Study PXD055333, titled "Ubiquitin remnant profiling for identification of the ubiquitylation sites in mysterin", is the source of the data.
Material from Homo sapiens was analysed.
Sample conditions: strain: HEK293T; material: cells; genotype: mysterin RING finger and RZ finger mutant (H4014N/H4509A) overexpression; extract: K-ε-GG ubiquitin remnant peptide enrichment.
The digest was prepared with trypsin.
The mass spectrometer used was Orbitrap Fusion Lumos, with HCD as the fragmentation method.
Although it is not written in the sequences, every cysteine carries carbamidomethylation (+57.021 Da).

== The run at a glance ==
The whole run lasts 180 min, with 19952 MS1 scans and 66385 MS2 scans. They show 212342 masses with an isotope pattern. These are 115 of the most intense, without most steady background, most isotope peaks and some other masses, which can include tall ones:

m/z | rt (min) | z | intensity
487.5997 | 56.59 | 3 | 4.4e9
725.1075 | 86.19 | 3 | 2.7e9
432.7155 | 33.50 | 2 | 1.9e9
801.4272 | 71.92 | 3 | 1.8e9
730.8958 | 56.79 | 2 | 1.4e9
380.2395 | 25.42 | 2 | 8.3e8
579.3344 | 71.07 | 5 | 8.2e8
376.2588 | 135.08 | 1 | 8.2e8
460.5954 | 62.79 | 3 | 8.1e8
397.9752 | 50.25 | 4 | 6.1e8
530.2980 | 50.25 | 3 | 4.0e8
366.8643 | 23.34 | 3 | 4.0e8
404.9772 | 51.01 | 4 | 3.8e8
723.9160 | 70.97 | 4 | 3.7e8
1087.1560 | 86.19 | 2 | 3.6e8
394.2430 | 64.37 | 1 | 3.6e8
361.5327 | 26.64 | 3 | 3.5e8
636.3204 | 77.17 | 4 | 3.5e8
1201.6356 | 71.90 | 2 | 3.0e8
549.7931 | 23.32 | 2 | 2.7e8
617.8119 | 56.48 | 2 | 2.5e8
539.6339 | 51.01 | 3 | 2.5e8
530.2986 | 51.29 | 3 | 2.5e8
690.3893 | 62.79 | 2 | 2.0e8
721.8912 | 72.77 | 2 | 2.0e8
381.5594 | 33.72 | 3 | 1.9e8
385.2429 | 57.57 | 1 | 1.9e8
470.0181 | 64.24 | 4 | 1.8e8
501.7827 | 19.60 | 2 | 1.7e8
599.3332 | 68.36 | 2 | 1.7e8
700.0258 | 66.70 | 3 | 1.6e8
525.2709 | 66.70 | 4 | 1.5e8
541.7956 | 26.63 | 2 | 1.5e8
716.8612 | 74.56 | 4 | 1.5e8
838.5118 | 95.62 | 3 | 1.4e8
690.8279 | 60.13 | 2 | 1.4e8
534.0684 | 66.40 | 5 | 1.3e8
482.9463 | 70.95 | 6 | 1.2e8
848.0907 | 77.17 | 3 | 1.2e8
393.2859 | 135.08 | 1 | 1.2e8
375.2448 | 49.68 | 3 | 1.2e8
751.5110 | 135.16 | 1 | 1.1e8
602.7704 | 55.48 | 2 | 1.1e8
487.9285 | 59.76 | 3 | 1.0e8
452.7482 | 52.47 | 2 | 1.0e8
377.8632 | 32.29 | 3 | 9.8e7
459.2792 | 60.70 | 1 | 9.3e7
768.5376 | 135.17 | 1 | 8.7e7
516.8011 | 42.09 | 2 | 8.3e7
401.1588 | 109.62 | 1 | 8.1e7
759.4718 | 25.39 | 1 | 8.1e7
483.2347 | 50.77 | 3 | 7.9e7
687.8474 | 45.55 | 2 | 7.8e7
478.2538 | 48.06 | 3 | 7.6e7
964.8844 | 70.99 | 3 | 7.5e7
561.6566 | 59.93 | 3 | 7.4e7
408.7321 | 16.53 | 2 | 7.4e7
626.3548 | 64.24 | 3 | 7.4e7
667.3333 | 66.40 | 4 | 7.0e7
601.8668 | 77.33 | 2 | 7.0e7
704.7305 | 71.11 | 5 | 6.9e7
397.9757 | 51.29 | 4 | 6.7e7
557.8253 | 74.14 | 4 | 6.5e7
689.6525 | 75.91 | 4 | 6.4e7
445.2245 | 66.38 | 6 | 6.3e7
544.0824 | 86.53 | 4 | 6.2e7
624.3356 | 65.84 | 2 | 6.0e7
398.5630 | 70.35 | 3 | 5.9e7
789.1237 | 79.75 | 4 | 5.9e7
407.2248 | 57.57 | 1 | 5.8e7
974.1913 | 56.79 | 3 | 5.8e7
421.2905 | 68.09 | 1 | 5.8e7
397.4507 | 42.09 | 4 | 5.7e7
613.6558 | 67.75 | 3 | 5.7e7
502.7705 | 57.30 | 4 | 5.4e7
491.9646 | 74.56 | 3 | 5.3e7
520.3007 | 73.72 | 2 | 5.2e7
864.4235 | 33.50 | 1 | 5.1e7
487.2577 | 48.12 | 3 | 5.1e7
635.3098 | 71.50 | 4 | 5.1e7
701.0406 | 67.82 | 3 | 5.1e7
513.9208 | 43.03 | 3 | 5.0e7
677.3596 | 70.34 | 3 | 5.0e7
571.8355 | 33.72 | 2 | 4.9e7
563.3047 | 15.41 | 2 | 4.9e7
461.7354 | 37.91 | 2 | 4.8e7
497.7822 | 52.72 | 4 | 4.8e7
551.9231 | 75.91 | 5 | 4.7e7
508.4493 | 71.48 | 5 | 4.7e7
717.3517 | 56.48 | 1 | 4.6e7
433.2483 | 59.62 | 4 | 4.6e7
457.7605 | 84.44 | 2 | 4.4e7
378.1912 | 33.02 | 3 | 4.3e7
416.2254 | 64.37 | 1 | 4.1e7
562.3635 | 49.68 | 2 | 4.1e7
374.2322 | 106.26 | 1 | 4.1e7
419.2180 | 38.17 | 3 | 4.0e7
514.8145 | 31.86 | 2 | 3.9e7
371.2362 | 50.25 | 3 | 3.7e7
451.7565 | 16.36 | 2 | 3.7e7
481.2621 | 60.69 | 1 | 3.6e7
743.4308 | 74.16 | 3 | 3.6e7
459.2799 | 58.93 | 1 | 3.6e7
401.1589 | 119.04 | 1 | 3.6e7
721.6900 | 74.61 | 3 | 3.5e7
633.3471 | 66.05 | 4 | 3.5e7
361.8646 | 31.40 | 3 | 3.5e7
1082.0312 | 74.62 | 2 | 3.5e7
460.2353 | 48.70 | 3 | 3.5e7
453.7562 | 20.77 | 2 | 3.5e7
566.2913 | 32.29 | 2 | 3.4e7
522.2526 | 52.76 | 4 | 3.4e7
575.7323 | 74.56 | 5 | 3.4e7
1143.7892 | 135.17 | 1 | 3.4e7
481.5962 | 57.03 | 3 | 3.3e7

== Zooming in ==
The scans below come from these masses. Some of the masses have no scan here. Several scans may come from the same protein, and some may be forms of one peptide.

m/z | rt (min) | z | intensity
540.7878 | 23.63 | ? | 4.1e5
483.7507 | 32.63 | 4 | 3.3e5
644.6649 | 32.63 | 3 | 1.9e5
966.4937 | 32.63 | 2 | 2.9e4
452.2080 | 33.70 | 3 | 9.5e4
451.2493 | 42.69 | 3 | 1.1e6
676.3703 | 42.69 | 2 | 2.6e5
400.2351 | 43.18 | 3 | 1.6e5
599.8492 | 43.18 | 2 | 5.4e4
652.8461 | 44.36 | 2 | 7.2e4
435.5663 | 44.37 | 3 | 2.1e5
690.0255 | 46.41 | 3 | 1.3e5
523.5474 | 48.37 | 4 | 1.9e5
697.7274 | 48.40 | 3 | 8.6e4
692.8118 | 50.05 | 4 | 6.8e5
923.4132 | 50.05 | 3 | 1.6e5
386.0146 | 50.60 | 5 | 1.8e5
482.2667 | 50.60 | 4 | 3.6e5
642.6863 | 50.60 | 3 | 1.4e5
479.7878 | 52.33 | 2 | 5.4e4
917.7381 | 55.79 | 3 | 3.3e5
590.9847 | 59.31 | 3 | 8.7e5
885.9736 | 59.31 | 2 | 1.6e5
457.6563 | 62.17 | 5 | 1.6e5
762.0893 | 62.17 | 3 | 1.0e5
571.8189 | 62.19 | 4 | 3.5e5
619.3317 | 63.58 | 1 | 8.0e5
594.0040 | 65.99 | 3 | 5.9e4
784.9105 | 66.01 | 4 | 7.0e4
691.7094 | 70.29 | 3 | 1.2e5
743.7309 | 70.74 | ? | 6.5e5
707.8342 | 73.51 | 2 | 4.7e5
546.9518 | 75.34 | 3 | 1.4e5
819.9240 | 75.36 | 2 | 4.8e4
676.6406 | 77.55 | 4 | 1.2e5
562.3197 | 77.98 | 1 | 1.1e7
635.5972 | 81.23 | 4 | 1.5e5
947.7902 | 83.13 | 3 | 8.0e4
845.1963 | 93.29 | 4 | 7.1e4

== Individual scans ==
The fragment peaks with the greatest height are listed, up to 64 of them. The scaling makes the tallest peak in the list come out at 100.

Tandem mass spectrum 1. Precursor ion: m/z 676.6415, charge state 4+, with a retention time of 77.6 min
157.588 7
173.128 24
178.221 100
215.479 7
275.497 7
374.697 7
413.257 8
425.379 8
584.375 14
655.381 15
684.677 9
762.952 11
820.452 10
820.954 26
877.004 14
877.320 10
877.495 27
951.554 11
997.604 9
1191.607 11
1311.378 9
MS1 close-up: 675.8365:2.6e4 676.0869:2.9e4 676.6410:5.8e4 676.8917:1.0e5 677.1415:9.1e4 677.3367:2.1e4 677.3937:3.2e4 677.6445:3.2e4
Proposed peptide: SLQK[GG]IGPILDTNALQGEVKPVLQK
Confidence: 0.60
Not ruled out: another sequence or form (0.40)
Assigned peaks: 173.128 a2+, 584.375 y5+, 762.952 y14++, 820.452 y15++, 877.004 y16++, 951.554 b8+, 997.604 y9+

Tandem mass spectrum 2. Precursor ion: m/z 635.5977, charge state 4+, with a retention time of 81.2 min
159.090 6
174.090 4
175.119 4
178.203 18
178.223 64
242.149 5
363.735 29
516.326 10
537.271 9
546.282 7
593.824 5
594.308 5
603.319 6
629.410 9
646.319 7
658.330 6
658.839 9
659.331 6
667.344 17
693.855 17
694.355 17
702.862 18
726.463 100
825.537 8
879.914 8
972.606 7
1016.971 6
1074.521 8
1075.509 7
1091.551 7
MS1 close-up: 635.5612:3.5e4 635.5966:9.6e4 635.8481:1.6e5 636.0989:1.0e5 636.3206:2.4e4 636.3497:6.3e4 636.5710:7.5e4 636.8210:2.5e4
Proposed peptide: QISQEHTPVALEAYFVPLVK[GG]R
Confidence: 0.99
Assigned peaks: 175.119 y1+, 242.149 b2+, 363.735 y5++, 516.326 y3+, 537.271 b10-H2O++, 546.282 b10++, 594.308 b11-NH3++, 629.410 y4+, 658.330 b12-H2O++, 667.344 b12++, 693.855 b13-H2O++, 694.355 b13-NH3++, 702.862 b13++, 726.463 y5+, 825.537 y6+, 972.606 y7+, 1074.521 b10-NH3+, 1091.551 b10+

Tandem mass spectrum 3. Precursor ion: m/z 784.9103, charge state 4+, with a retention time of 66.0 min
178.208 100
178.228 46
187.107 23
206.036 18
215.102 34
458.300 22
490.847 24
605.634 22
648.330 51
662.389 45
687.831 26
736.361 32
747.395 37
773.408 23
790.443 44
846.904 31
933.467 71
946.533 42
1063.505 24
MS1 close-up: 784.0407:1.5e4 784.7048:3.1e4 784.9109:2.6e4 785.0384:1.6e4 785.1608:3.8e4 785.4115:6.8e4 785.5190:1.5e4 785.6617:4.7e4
Proposed peptide: DVVK[GG]VGAVDADKHHSLGGQYGVQGFPTIK
Confidence: 0.30
Not ruled out: DVVKVGAVDADK[GG]HHSLGGQYGVQGFPTIK (0.30); another sequence or form (0.40)
The fragments leave the site open.
Assigned peaks (best match): 187.107 a2+, 215.102 b2+, 458.300 y4+, 662.389 y6+, 790.443 y7+, 946.533 y9+

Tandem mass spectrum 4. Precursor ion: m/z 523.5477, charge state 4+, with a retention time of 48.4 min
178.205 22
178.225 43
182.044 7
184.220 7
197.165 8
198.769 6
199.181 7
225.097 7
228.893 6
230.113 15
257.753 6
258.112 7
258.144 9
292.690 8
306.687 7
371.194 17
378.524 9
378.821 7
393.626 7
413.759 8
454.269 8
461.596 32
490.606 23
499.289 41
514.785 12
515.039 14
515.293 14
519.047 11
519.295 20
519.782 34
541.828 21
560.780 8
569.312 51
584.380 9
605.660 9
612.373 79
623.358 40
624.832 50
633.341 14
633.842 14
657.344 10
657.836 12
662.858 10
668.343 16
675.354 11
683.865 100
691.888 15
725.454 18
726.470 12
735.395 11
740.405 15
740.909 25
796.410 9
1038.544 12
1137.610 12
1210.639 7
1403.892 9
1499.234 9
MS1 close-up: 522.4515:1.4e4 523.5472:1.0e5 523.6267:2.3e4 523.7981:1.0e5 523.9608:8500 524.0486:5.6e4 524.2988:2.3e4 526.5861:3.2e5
Proposed peptide: KIQEILTQVK[GG]QHQQQK
Confidence: 0.99
Assigned peaks: 230.113 TQ internal, 258.112 QE internal, 258.144 y2-NH3+, 306.687 b5++, 371.194 IQE internal, 413.759 b7++, 499.289 b4+, 519.047 p-H2O++++, 519.295 p-NH3++++, 519.782 y7++, 569.312 y8++, 584.380 a5+, 612.373 b5+, 624.832 y9-NH3++, 633.341 y9++, 633.842 y9++ isotope, 668.343 y5+, 675.354 y10-NH3++, 683.865 y10++, 725.454 b6+, 740.405 y11++, 740.909 y11++ isotope, 796.410 y6+, 1038.544 y7+, 1137.610 y8+

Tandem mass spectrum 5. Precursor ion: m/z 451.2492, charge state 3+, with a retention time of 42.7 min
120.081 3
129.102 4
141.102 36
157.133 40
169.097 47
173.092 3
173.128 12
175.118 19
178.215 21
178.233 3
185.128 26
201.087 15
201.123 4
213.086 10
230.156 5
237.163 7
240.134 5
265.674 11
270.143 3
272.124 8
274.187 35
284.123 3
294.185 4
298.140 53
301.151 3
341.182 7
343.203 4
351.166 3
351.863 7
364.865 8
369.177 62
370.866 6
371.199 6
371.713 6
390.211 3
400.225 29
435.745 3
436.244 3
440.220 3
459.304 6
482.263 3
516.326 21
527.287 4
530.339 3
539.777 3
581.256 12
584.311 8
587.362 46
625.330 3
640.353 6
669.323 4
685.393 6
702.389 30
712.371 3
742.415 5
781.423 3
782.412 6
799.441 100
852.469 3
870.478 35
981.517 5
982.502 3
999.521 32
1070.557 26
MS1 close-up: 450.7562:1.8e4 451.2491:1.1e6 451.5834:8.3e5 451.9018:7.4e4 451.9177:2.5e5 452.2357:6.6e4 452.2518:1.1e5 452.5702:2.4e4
Proposed peptide: IAPAEAPDAK[GG]VR
Confidence: 0.99
Assigned peaks: 141.102 AP-CO internal, 157.133 a2+, 169.097 AP internal, 173.092 AE-CO internal, 175.118 y1+, 185.128 b2+, 201.087 AE internal, 213.086 PD internal, 240.134 APA internal, 272.124 AEA internal, 274.187 y2+, 284.123 APD internal, 294.185 y4++, 298.140 PAE internal, 369.177 APAE internal, 400.225 y6++, 435.745 y7++, 436.244 y7++ isotope, 482.263 b5+, 516.326 y3+, 539.777 b10++, 581.256 PAEAPD internal, 584.311 y10++, 587.362 y4+, 625.330 PDAK[GG]V internal, 702.389 y5+, 781.423 y6-H2O+, 782.412 y6-NH3+, 799.441 y6+, 852.469 y7-H2O+, 870.478 y7+, 981.517 y8-H2O+, 982.502 y8-NH3+, 999.521 y8+, 1070.557 y9+

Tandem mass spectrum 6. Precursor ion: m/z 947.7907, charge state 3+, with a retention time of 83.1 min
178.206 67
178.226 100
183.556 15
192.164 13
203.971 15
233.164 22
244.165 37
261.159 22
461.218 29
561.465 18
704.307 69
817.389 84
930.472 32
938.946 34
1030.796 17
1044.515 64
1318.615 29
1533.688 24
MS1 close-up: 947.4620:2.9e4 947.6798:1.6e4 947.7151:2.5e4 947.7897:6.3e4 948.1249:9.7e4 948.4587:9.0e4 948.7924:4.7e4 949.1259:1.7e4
Proposed peptide: LFTEK[GG]VNNTFSECLNLINEGCPK
Confidence: 0.90
Assigned peaks: 233.164 a2+, 244.165 y2+, 261.159 b2+, 461.218 y4+, 704.307 y6+, 817.389 y7+, 930.472 y8+, 1044.515 y9+

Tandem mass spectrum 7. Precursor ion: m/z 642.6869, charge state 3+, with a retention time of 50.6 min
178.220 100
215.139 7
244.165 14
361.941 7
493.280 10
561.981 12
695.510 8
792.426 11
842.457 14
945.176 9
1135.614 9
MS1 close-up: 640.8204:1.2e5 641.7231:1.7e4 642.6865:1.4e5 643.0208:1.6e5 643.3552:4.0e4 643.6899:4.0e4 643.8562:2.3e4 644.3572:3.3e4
Proposed peptide: IELHGK[GG]PIEVEHSVPK
Confidence: 0.90
Assigned peaks: 215.139 a2+, 244.165 y2+, 493.280 b4+, 561.981 y14+++, 792.426 b6+, 842.457 y14++

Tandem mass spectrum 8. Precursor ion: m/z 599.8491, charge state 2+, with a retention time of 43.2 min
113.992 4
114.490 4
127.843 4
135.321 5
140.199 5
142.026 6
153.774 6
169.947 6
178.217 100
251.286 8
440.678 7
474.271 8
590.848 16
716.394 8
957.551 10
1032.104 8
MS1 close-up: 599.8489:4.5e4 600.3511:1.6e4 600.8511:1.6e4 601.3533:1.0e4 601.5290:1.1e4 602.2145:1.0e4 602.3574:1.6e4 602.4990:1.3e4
Proposed peptide: QLLQK[GG]AVER
Confidence: 0.90
Assigned peaks: 474.271 y4+, 590.848 p-H2O++, 716.394 y5+, 957.551 y7+

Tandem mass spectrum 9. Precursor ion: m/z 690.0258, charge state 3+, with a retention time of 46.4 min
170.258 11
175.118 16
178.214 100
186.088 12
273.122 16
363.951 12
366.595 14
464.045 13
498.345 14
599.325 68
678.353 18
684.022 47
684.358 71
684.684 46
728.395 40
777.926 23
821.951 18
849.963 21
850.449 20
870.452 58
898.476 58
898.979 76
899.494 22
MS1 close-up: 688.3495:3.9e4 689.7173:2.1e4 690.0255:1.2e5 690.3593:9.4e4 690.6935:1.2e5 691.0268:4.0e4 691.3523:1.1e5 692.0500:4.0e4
Proposed peptide: QGSPGSVSK[GG]QKPCDLPLR
Confidence: 0.50
Not ruled out: QGSPGSVSKQK[GG]PCDLPLR (0.40)
The fragments leave the site open.
Assigned peaks (best match): 175.118 y1+, 186.088 b2+, 273.122 b3+, 498.345 y4+, 599.325 y15+++, 684.022 p-H2O+++, 684.358 p-NH3+++, 728.395 y11++, 777.926 y12++, 849.963 y14++, 870.452 y7+, 898.476 y15++, 898.979 y15++ isotope

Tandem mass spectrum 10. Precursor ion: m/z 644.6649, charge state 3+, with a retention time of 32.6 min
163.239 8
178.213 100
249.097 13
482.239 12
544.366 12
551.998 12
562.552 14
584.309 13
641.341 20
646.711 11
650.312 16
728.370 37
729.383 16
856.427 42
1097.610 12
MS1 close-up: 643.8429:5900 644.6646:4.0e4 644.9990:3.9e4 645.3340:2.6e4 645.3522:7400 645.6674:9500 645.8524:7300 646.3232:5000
Proposed peptide: QHQQQK[GG]ALQSGPPQSR
Confidence: 0.90
Assigned peaks: 249.097 b2-NH3+, 482.239 b7++, 584.309 y5+, 641.341 y6+, 650.312 b5+, 728.370 y7+, 856.427 y8+

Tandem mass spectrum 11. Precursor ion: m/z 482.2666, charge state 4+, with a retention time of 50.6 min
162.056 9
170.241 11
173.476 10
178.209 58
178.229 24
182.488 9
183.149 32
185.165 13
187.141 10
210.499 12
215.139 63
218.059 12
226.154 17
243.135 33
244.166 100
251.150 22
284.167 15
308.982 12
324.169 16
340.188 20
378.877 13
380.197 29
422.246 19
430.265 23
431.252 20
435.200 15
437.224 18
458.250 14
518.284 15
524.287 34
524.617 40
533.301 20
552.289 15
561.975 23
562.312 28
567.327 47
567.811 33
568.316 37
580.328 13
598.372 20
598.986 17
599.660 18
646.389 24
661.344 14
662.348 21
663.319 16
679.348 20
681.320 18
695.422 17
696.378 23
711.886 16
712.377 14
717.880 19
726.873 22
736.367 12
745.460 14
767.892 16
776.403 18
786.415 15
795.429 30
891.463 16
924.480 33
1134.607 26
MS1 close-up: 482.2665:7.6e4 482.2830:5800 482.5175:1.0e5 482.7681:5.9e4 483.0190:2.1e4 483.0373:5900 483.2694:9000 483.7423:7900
Proposed peptide: IELHGK[GG]PIEVEHSVPK
Confidence: 0.99
Assigned peaks: 215.139 a2+, 226.154 y2-H2O+, 243.135 b2+, 244.166 y2+, 284.167 y5++, 324.169 HSV internal, 340.188 PIE internal, 378.877 y10+++, 430.265 y4+, 437.224 HGK[GG] internal, 524.287 y13+++, 524.617 y13+++ isotope, 561.975 y14+++, 562.312 y14+++ isotope, 567.327 y5+, 567.811 y10++, 568.316 y10++ isotope, 679.348 y6-NH3+, 696.378 y6+, 795.429 y7+, 924.480 y8+, 1134.607 y10+

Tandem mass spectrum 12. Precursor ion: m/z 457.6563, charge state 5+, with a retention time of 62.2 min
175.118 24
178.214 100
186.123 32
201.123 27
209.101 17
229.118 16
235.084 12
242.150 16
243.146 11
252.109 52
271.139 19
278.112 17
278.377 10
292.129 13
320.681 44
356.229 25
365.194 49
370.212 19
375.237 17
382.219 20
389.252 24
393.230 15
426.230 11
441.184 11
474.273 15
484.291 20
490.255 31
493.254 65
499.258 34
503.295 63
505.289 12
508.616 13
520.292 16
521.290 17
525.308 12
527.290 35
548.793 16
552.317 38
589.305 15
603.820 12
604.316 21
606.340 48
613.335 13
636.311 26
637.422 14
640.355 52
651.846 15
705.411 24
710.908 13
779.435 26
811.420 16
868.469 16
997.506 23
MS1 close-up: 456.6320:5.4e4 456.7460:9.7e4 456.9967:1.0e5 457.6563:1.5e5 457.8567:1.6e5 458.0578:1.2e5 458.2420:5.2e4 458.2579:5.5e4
Proposed peptide: NHIQLVK[GG]LQVEEVHQLSR
Confidence: 0.99
Assigned peaks: 175.118 y1+, 201.123 LS internal, 229.118 VE internal, 235.084 b2-NH3+, 242.150 IQ internal, 243.146 y4-H2O++, 252.109 b2+, 320.681 y5++, 356.229 K[GG]L internal, 365.194 b3+, 370.212 y6++, 375.237 y3+, 426.230 y7-NH3++, 474.273 b7++, 484.291 K[GG]LQ internal, 490.255 y8-H2O++, 493.254 b4+, 499.258 y8++, 503.295 y4+, 527.290 y12+++, 548.793 y9++, 589.305 b5-NH3+, 603.820 y10-H2O++, 604.316 y10-NH3++, 606.340 b5+, 640.355 y5+, 705.411 b6+, 868.469 y7+, 997.506 y8+

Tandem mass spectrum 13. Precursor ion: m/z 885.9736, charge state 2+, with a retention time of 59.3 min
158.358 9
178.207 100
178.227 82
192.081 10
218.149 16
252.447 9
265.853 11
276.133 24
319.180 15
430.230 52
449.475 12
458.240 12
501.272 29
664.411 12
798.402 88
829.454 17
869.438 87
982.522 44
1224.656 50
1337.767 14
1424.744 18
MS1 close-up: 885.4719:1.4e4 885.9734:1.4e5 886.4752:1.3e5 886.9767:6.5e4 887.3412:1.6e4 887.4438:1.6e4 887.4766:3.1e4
Proposed peptide: FAGASIK[GG]IAPAEAPDAK
Confidence: 0.99
Assigned peaks: 218.149 y2+, 276.133 b3+, 430.230 y4+, 501.272 y5+, 798.402 y8+, 869.438 y9+, 982.522 y10+, 1224.656 y11+, 1337.767 y12+

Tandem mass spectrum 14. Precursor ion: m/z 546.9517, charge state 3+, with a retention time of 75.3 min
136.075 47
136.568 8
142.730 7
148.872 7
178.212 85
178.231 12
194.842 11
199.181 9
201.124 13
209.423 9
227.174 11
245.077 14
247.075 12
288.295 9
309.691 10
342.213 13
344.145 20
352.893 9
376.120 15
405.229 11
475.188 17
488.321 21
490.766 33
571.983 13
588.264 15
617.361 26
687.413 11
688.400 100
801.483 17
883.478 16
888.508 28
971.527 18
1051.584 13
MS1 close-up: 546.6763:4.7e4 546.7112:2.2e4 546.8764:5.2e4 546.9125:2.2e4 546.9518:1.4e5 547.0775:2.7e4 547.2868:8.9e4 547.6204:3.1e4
Proposed peptide: MDEVLYSIAEK[GG]VK
Confidence: 0.85
Not ruled out: MDEVLYSIAEKVK[GG] (0.15)
The fragments leave the site open.
Assigned peaks (best match): 136.075 imm Y, 201.124 SI internal, 245.077 DE internal, 247.075 b2+, 342.213 K[GG]V internal, 344.145 DEV internal, 376.120 b3+, 475.188 b4+, 488.321 y3+, 588.264 b5+, 617.361 y4+, 688.400 y5+, 801.483 y6+, 888.508 y7+, 1051.584 y8+

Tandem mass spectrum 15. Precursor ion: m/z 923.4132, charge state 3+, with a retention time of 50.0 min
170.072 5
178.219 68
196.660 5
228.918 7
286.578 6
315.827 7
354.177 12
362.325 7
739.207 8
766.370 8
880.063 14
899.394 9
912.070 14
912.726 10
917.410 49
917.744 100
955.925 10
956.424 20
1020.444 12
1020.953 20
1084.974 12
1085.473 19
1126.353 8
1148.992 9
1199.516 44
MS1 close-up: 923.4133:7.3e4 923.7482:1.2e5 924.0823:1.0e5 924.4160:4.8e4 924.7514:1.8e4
Proposed peptide: QK[GG]TQEEGEERAESEQEAYLRED
Confidence: 0.90
Assigned peaks: 354.177 b2-NH3+, 766.370 y6+, 917.410 p-H2O+++, 917.744 p-NH3+++, 955.925 y16++, 956.424 y16++ isotope, 1020.444 y17++, 1020.953 y17++ isotope, 1084.974 y18++, 1085.473 y18++ isotope, 1148.992 y19++, 1199.516 y20++

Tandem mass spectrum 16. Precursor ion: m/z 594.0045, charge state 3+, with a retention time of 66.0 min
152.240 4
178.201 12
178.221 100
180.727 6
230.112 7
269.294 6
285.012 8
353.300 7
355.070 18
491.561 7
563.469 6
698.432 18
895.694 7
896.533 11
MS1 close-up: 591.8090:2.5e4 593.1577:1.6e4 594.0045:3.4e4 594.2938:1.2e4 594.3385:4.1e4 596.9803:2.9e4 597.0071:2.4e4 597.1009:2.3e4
Proposed peptide: TQVELLEAPTPALK[GG]R
Confidence: 0.60
Not ruled out: another sequence or form (0.40)
Assigned peaks: 230.112 b2+, 698.432 y5+, 896.533 y7+

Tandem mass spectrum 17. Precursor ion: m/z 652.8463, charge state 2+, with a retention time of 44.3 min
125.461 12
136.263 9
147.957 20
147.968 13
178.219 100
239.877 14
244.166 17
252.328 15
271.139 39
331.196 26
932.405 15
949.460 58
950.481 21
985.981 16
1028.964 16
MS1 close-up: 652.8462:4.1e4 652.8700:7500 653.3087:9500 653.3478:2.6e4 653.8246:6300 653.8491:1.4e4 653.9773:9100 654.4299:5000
Proposed peptide: IK[GG]EENFVSPK
Confidence: 0.90
Assigned peaks: 244.166 y2+, 331.196 y3+, 949.460 y8+

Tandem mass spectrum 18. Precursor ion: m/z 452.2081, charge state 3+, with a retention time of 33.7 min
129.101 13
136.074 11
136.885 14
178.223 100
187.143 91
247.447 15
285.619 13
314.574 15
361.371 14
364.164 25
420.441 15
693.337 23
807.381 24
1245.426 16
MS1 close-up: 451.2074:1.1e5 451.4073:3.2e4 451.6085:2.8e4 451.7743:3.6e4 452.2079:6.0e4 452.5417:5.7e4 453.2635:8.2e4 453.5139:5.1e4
Proposed peptide: TLDSMNSK[GG]GCK
Confidence: 0.90
Assigned peaks: 129.101 y1-H2O+, 187.143 a2+, 364.164 y3+, 693.337 y5+, 807.381 y6+

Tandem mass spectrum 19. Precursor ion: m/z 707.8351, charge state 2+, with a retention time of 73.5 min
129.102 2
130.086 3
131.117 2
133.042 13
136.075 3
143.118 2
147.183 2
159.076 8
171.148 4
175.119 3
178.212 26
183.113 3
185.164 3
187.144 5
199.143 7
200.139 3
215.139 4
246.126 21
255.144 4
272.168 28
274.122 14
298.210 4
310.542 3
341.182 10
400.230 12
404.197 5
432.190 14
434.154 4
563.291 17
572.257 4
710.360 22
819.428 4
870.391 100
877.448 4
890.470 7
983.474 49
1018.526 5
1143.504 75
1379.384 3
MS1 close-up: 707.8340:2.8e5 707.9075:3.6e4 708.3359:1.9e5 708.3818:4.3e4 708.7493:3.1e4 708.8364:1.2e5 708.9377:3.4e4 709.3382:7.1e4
Proposed peptide: TGICICFYQPR
Confidence: 0.99
Assigned peaks: 133.042 imm C(cam), 136.075 imm Y, 159.076 b2+, 175.119 y1+, 246.126 IC-CO internal, 255.144 y2-NH3+, 272.168 y2+, 274.122 IC internal, 400.230 y3+, 404.197 a4+, 432.190 b4+, 434.154 CIC internal, 563.291 y4+, 572.257 y8++, 710.360 y5+, 870.391 y6+, 983.474 y7+, 1143.504 b9+

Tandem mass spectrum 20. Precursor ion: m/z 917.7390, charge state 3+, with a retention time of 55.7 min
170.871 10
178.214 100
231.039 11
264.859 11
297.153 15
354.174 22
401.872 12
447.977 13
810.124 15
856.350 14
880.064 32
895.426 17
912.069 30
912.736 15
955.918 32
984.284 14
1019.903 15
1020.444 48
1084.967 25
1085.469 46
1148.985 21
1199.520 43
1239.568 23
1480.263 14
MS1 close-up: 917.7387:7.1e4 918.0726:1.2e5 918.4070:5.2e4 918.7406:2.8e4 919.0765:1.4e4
Compared with scan 15, this peptide measures about 17.02 Da lighter. The peaks in common include scan 15's y16++, y17++, y18++, y19++ and y20++.
Proposed peptide: [Gln->pyro-Glu]-QK[GG]TQEEGEERAESEQEAYLRED
Confidence: 0.90
Assigned peaks: 354.174 b2+, 856.350 b14-NH3++, 895.426 y7+, 912.069 p-NH3+++, 955.918 y16++, 1020.444 y17++, 1084.967 y18++, 1085.469 y18++ isotope, 1148.985 y19++, 1199.520 y20++, 1239.568 y10+

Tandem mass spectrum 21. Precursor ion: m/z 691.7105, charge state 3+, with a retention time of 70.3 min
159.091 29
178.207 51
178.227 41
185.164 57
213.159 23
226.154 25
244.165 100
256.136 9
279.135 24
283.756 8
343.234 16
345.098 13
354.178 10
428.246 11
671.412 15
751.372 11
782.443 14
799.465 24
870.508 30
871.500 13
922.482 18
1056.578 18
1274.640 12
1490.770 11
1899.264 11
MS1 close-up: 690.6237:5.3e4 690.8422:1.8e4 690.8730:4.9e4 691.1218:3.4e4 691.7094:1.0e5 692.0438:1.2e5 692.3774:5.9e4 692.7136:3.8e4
Proposed peptide: LVQK[GG]FGTEWAQNTIVPK
Confidence: 0.99
Assigned peaks: 159.091 imm W, 185.164 a2+, 213.159 b2+, 226.154 y2-H2O+, 244.165 y2+, 343.234 y3+, 671.412 y6+, 782.443 y7-NH3+, 799.465 y7+, 870.508 y8+, 922.482 y15-NH3++, 1056.578 y9+, 1274.640 b10+, 1490.770 y13+

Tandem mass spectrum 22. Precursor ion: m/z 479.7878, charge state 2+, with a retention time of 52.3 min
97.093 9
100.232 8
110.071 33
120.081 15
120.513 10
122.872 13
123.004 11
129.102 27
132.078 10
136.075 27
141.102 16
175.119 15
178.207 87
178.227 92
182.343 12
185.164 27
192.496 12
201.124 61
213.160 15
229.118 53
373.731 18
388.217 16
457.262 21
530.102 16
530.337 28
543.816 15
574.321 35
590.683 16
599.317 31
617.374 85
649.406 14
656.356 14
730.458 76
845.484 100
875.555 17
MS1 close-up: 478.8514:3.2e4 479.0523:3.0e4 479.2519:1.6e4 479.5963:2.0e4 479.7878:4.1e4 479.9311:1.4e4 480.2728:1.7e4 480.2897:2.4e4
Proposed peptide: LDLSK[GG]LR
Confidence: 0.99
Assigned peaks: 175.119 y1+, 201.124 a2+, 229.118 b2+, 530.337 y3+, 617.374 y4+, 730.458 y5+, 845.484 y6+

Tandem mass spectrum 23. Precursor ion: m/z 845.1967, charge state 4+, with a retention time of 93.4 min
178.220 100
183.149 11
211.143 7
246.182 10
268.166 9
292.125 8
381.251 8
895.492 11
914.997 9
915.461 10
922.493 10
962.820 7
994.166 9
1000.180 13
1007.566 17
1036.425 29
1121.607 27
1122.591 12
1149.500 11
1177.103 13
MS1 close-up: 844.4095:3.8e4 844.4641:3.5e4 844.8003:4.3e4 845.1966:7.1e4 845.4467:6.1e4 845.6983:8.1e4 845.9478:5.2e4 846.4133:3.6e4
Proposed peptide: IGPILDTNALQGEVKPVLQK[GG]LGQDEDMDVK
Confidence: 0.40
Not ruled out: IGPILDTNALQGEVK[GG]PVLQKLGQDEDMDVK (0.20); another sequence or form (0.40)
The fragments leave the site open.
Assigned peaks (best match): 246.182 y2+, 268.166 b3+, 381.251 b4+, 895.492 b9+, 1036.425 y9+, 1149.500 y10+, 1177.103 y20-NH3++

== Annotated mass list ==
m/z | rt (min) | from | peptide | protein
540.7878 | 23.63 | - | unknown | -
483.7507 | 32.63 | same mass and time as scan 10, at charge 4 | QHQQQK[GG]ALQSGPPQSR | IGF2BP3
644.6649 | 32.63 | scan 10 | QHQQQK[GG]ALQSGPPQSR | IGF2BP3
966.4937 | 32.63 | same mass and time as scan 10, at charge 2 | QHQQQK[GG]ALQSGPPQSR | IGF2BP3
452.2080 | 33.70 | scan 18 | TLDSMNSK[GG]GCK | GYS1
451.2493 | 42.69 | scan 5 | IAPAEAPDAK[GG]VR | IGF2BP3
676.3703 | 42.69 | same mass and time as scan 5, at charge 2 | IAPAEAPDAK[GG]VR | IGF2BP3
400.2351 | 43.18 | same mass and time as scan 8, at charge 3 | QLLQK[GG]AVER | TTK
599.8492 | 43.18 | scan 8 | QLLQK[GG]AVER | TTK
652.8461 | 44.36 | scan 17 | IK[GG]EENFVSPK | IGF2BP3
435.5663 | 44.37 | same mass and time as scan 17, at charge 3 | IK[GG]EENFVSPK | IGF2BP3
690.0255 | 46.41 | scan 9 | QGSPGSVSK[GG]QKPCDLPLR (site uncertain) | IGF2BP3
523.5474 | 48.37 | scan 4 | KIQEILTQVK[GG]QHQQQK | IGF2BP3
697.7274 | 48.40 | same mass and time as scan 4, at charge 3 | KIQEILTQVK[GG]QHQQQK | IGF2BP3
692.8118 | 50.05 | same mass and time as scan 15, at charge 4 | QK[GG]TQEEGEERAESEQEAYLRED | DIABLO
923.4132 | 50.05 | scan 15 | QK[GG]TQEEGEERAESEQEAYLRED | DIABLO
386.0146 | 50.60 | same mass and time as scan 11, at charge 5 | IELHGK[GG]PIEVEHSVPK | IGF2BP3
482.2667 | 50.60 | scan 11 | IELHGK[GG]PIEVEHSVPK | IGF2BP3
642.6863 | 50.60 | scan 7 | IELHGK[GG]PIEVEHSVPK | IGF2BP3
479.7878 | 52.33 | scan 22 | LDLSK[GG]LR | DDX50
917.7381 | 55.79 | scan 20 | [Gln->pyro-Glu]-QK[GG]TQEEGEERAESEQEAYLRED | DIABLO
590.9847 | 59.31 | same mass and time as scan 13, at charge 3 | FAGASIK[GG]IAPAEAPDAK | IGF2BP3
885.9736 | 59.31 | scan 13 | FAGASIK[GG]IAPAEAPDAK | IGF2BP3
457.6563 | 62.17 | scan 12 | NHIQLVK[GG]LQVEEVHQLSR | DIABLO
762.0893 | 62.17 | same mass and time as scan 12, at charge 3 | NHIQLVK[GG]LQVEEVHQLSR | DIABLO
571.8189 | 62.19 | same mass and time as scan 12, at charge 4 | NHIQLVK[GG]LQVEEVHQLSR | DIABLO
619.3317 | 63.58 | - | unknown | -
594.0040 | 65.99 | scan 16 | TQVELLEAPTPALK[GG]R (uncertain) | GYS1, if the peptide is right
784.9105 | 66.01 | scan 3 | DVVK[GG]VGAVDADKHHSLGGQYGVQGFPTIK (only a guess) | PDIA6, if the peptide is right
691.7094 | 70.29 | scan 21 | LVQK[GG]FGTEWAQNTIVPK | PPP2R1B
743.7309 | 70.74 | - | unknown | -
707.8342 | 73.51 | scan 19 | TGICICFYQPR | DDX50
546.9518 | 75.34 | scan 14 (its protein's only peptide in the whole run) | MDEVLYSIAEK[GG]VK (site uncertain) | TXNL4A (rests on one peptide)
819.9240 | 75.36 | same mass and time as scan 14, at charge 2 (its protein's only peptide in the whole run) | MDEVLYSIAEK[GG]VK (site uncertain) | TXNL4A (rests on one peptide)
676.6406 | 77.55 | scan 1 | SLQK[GG]IGPILDTNALQGEVKPVLQK (uncertain) | PPP2R1B, if the peptide is right
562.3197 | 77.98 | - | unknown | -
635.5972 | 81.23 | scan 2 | QISQEHTPVALEAYFVPLVK[GG]R | PPP2R1B
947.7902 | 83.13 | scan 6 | LFTEK[GG]VNNTFSECLNLINEGCPK | CKAP2
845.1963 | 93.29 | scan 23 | IGPILDTNALQGEVKPVLQK[GG]LGQDEDMDVK (only a guess) | PPP2R1B, if the peptide is right

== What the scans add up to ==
- Scans 2 and 21: 2 peptides of Serine/threonine-protein phosphatase 2A 65 kDa regulatory subunit A beta isoform (PPP2R1B, P30154). These scans cover residues 126-146 and 481-497 of its 601 residues. Scans 1 and 23 may belong here too.
- Scans 4, 5, 7, 9, 10, 11, 13 and 17: 7 peptides of Insulin-like growth factor 2 mRNA-binding protein 3 (IGF2BP3, O00425). These scans cover residues 61-76, 182-199, 434-452, 474-483 and 552-577 of its 579 residues.
- Scans 12, 15 and 20: 2 peptides of Diablo IAP-binding mitochondrial protein (DIABLO, Q9NR28). These scans cover residues 185-202 and 218-239 of its 239 residues.
- Scans 19 and 22: 2 peptides of ATP-dependent RNA helicase DDX50 (DDX50, Q9BQ39). These scans cover residues 279-285 and 485-495 of its 737 residues.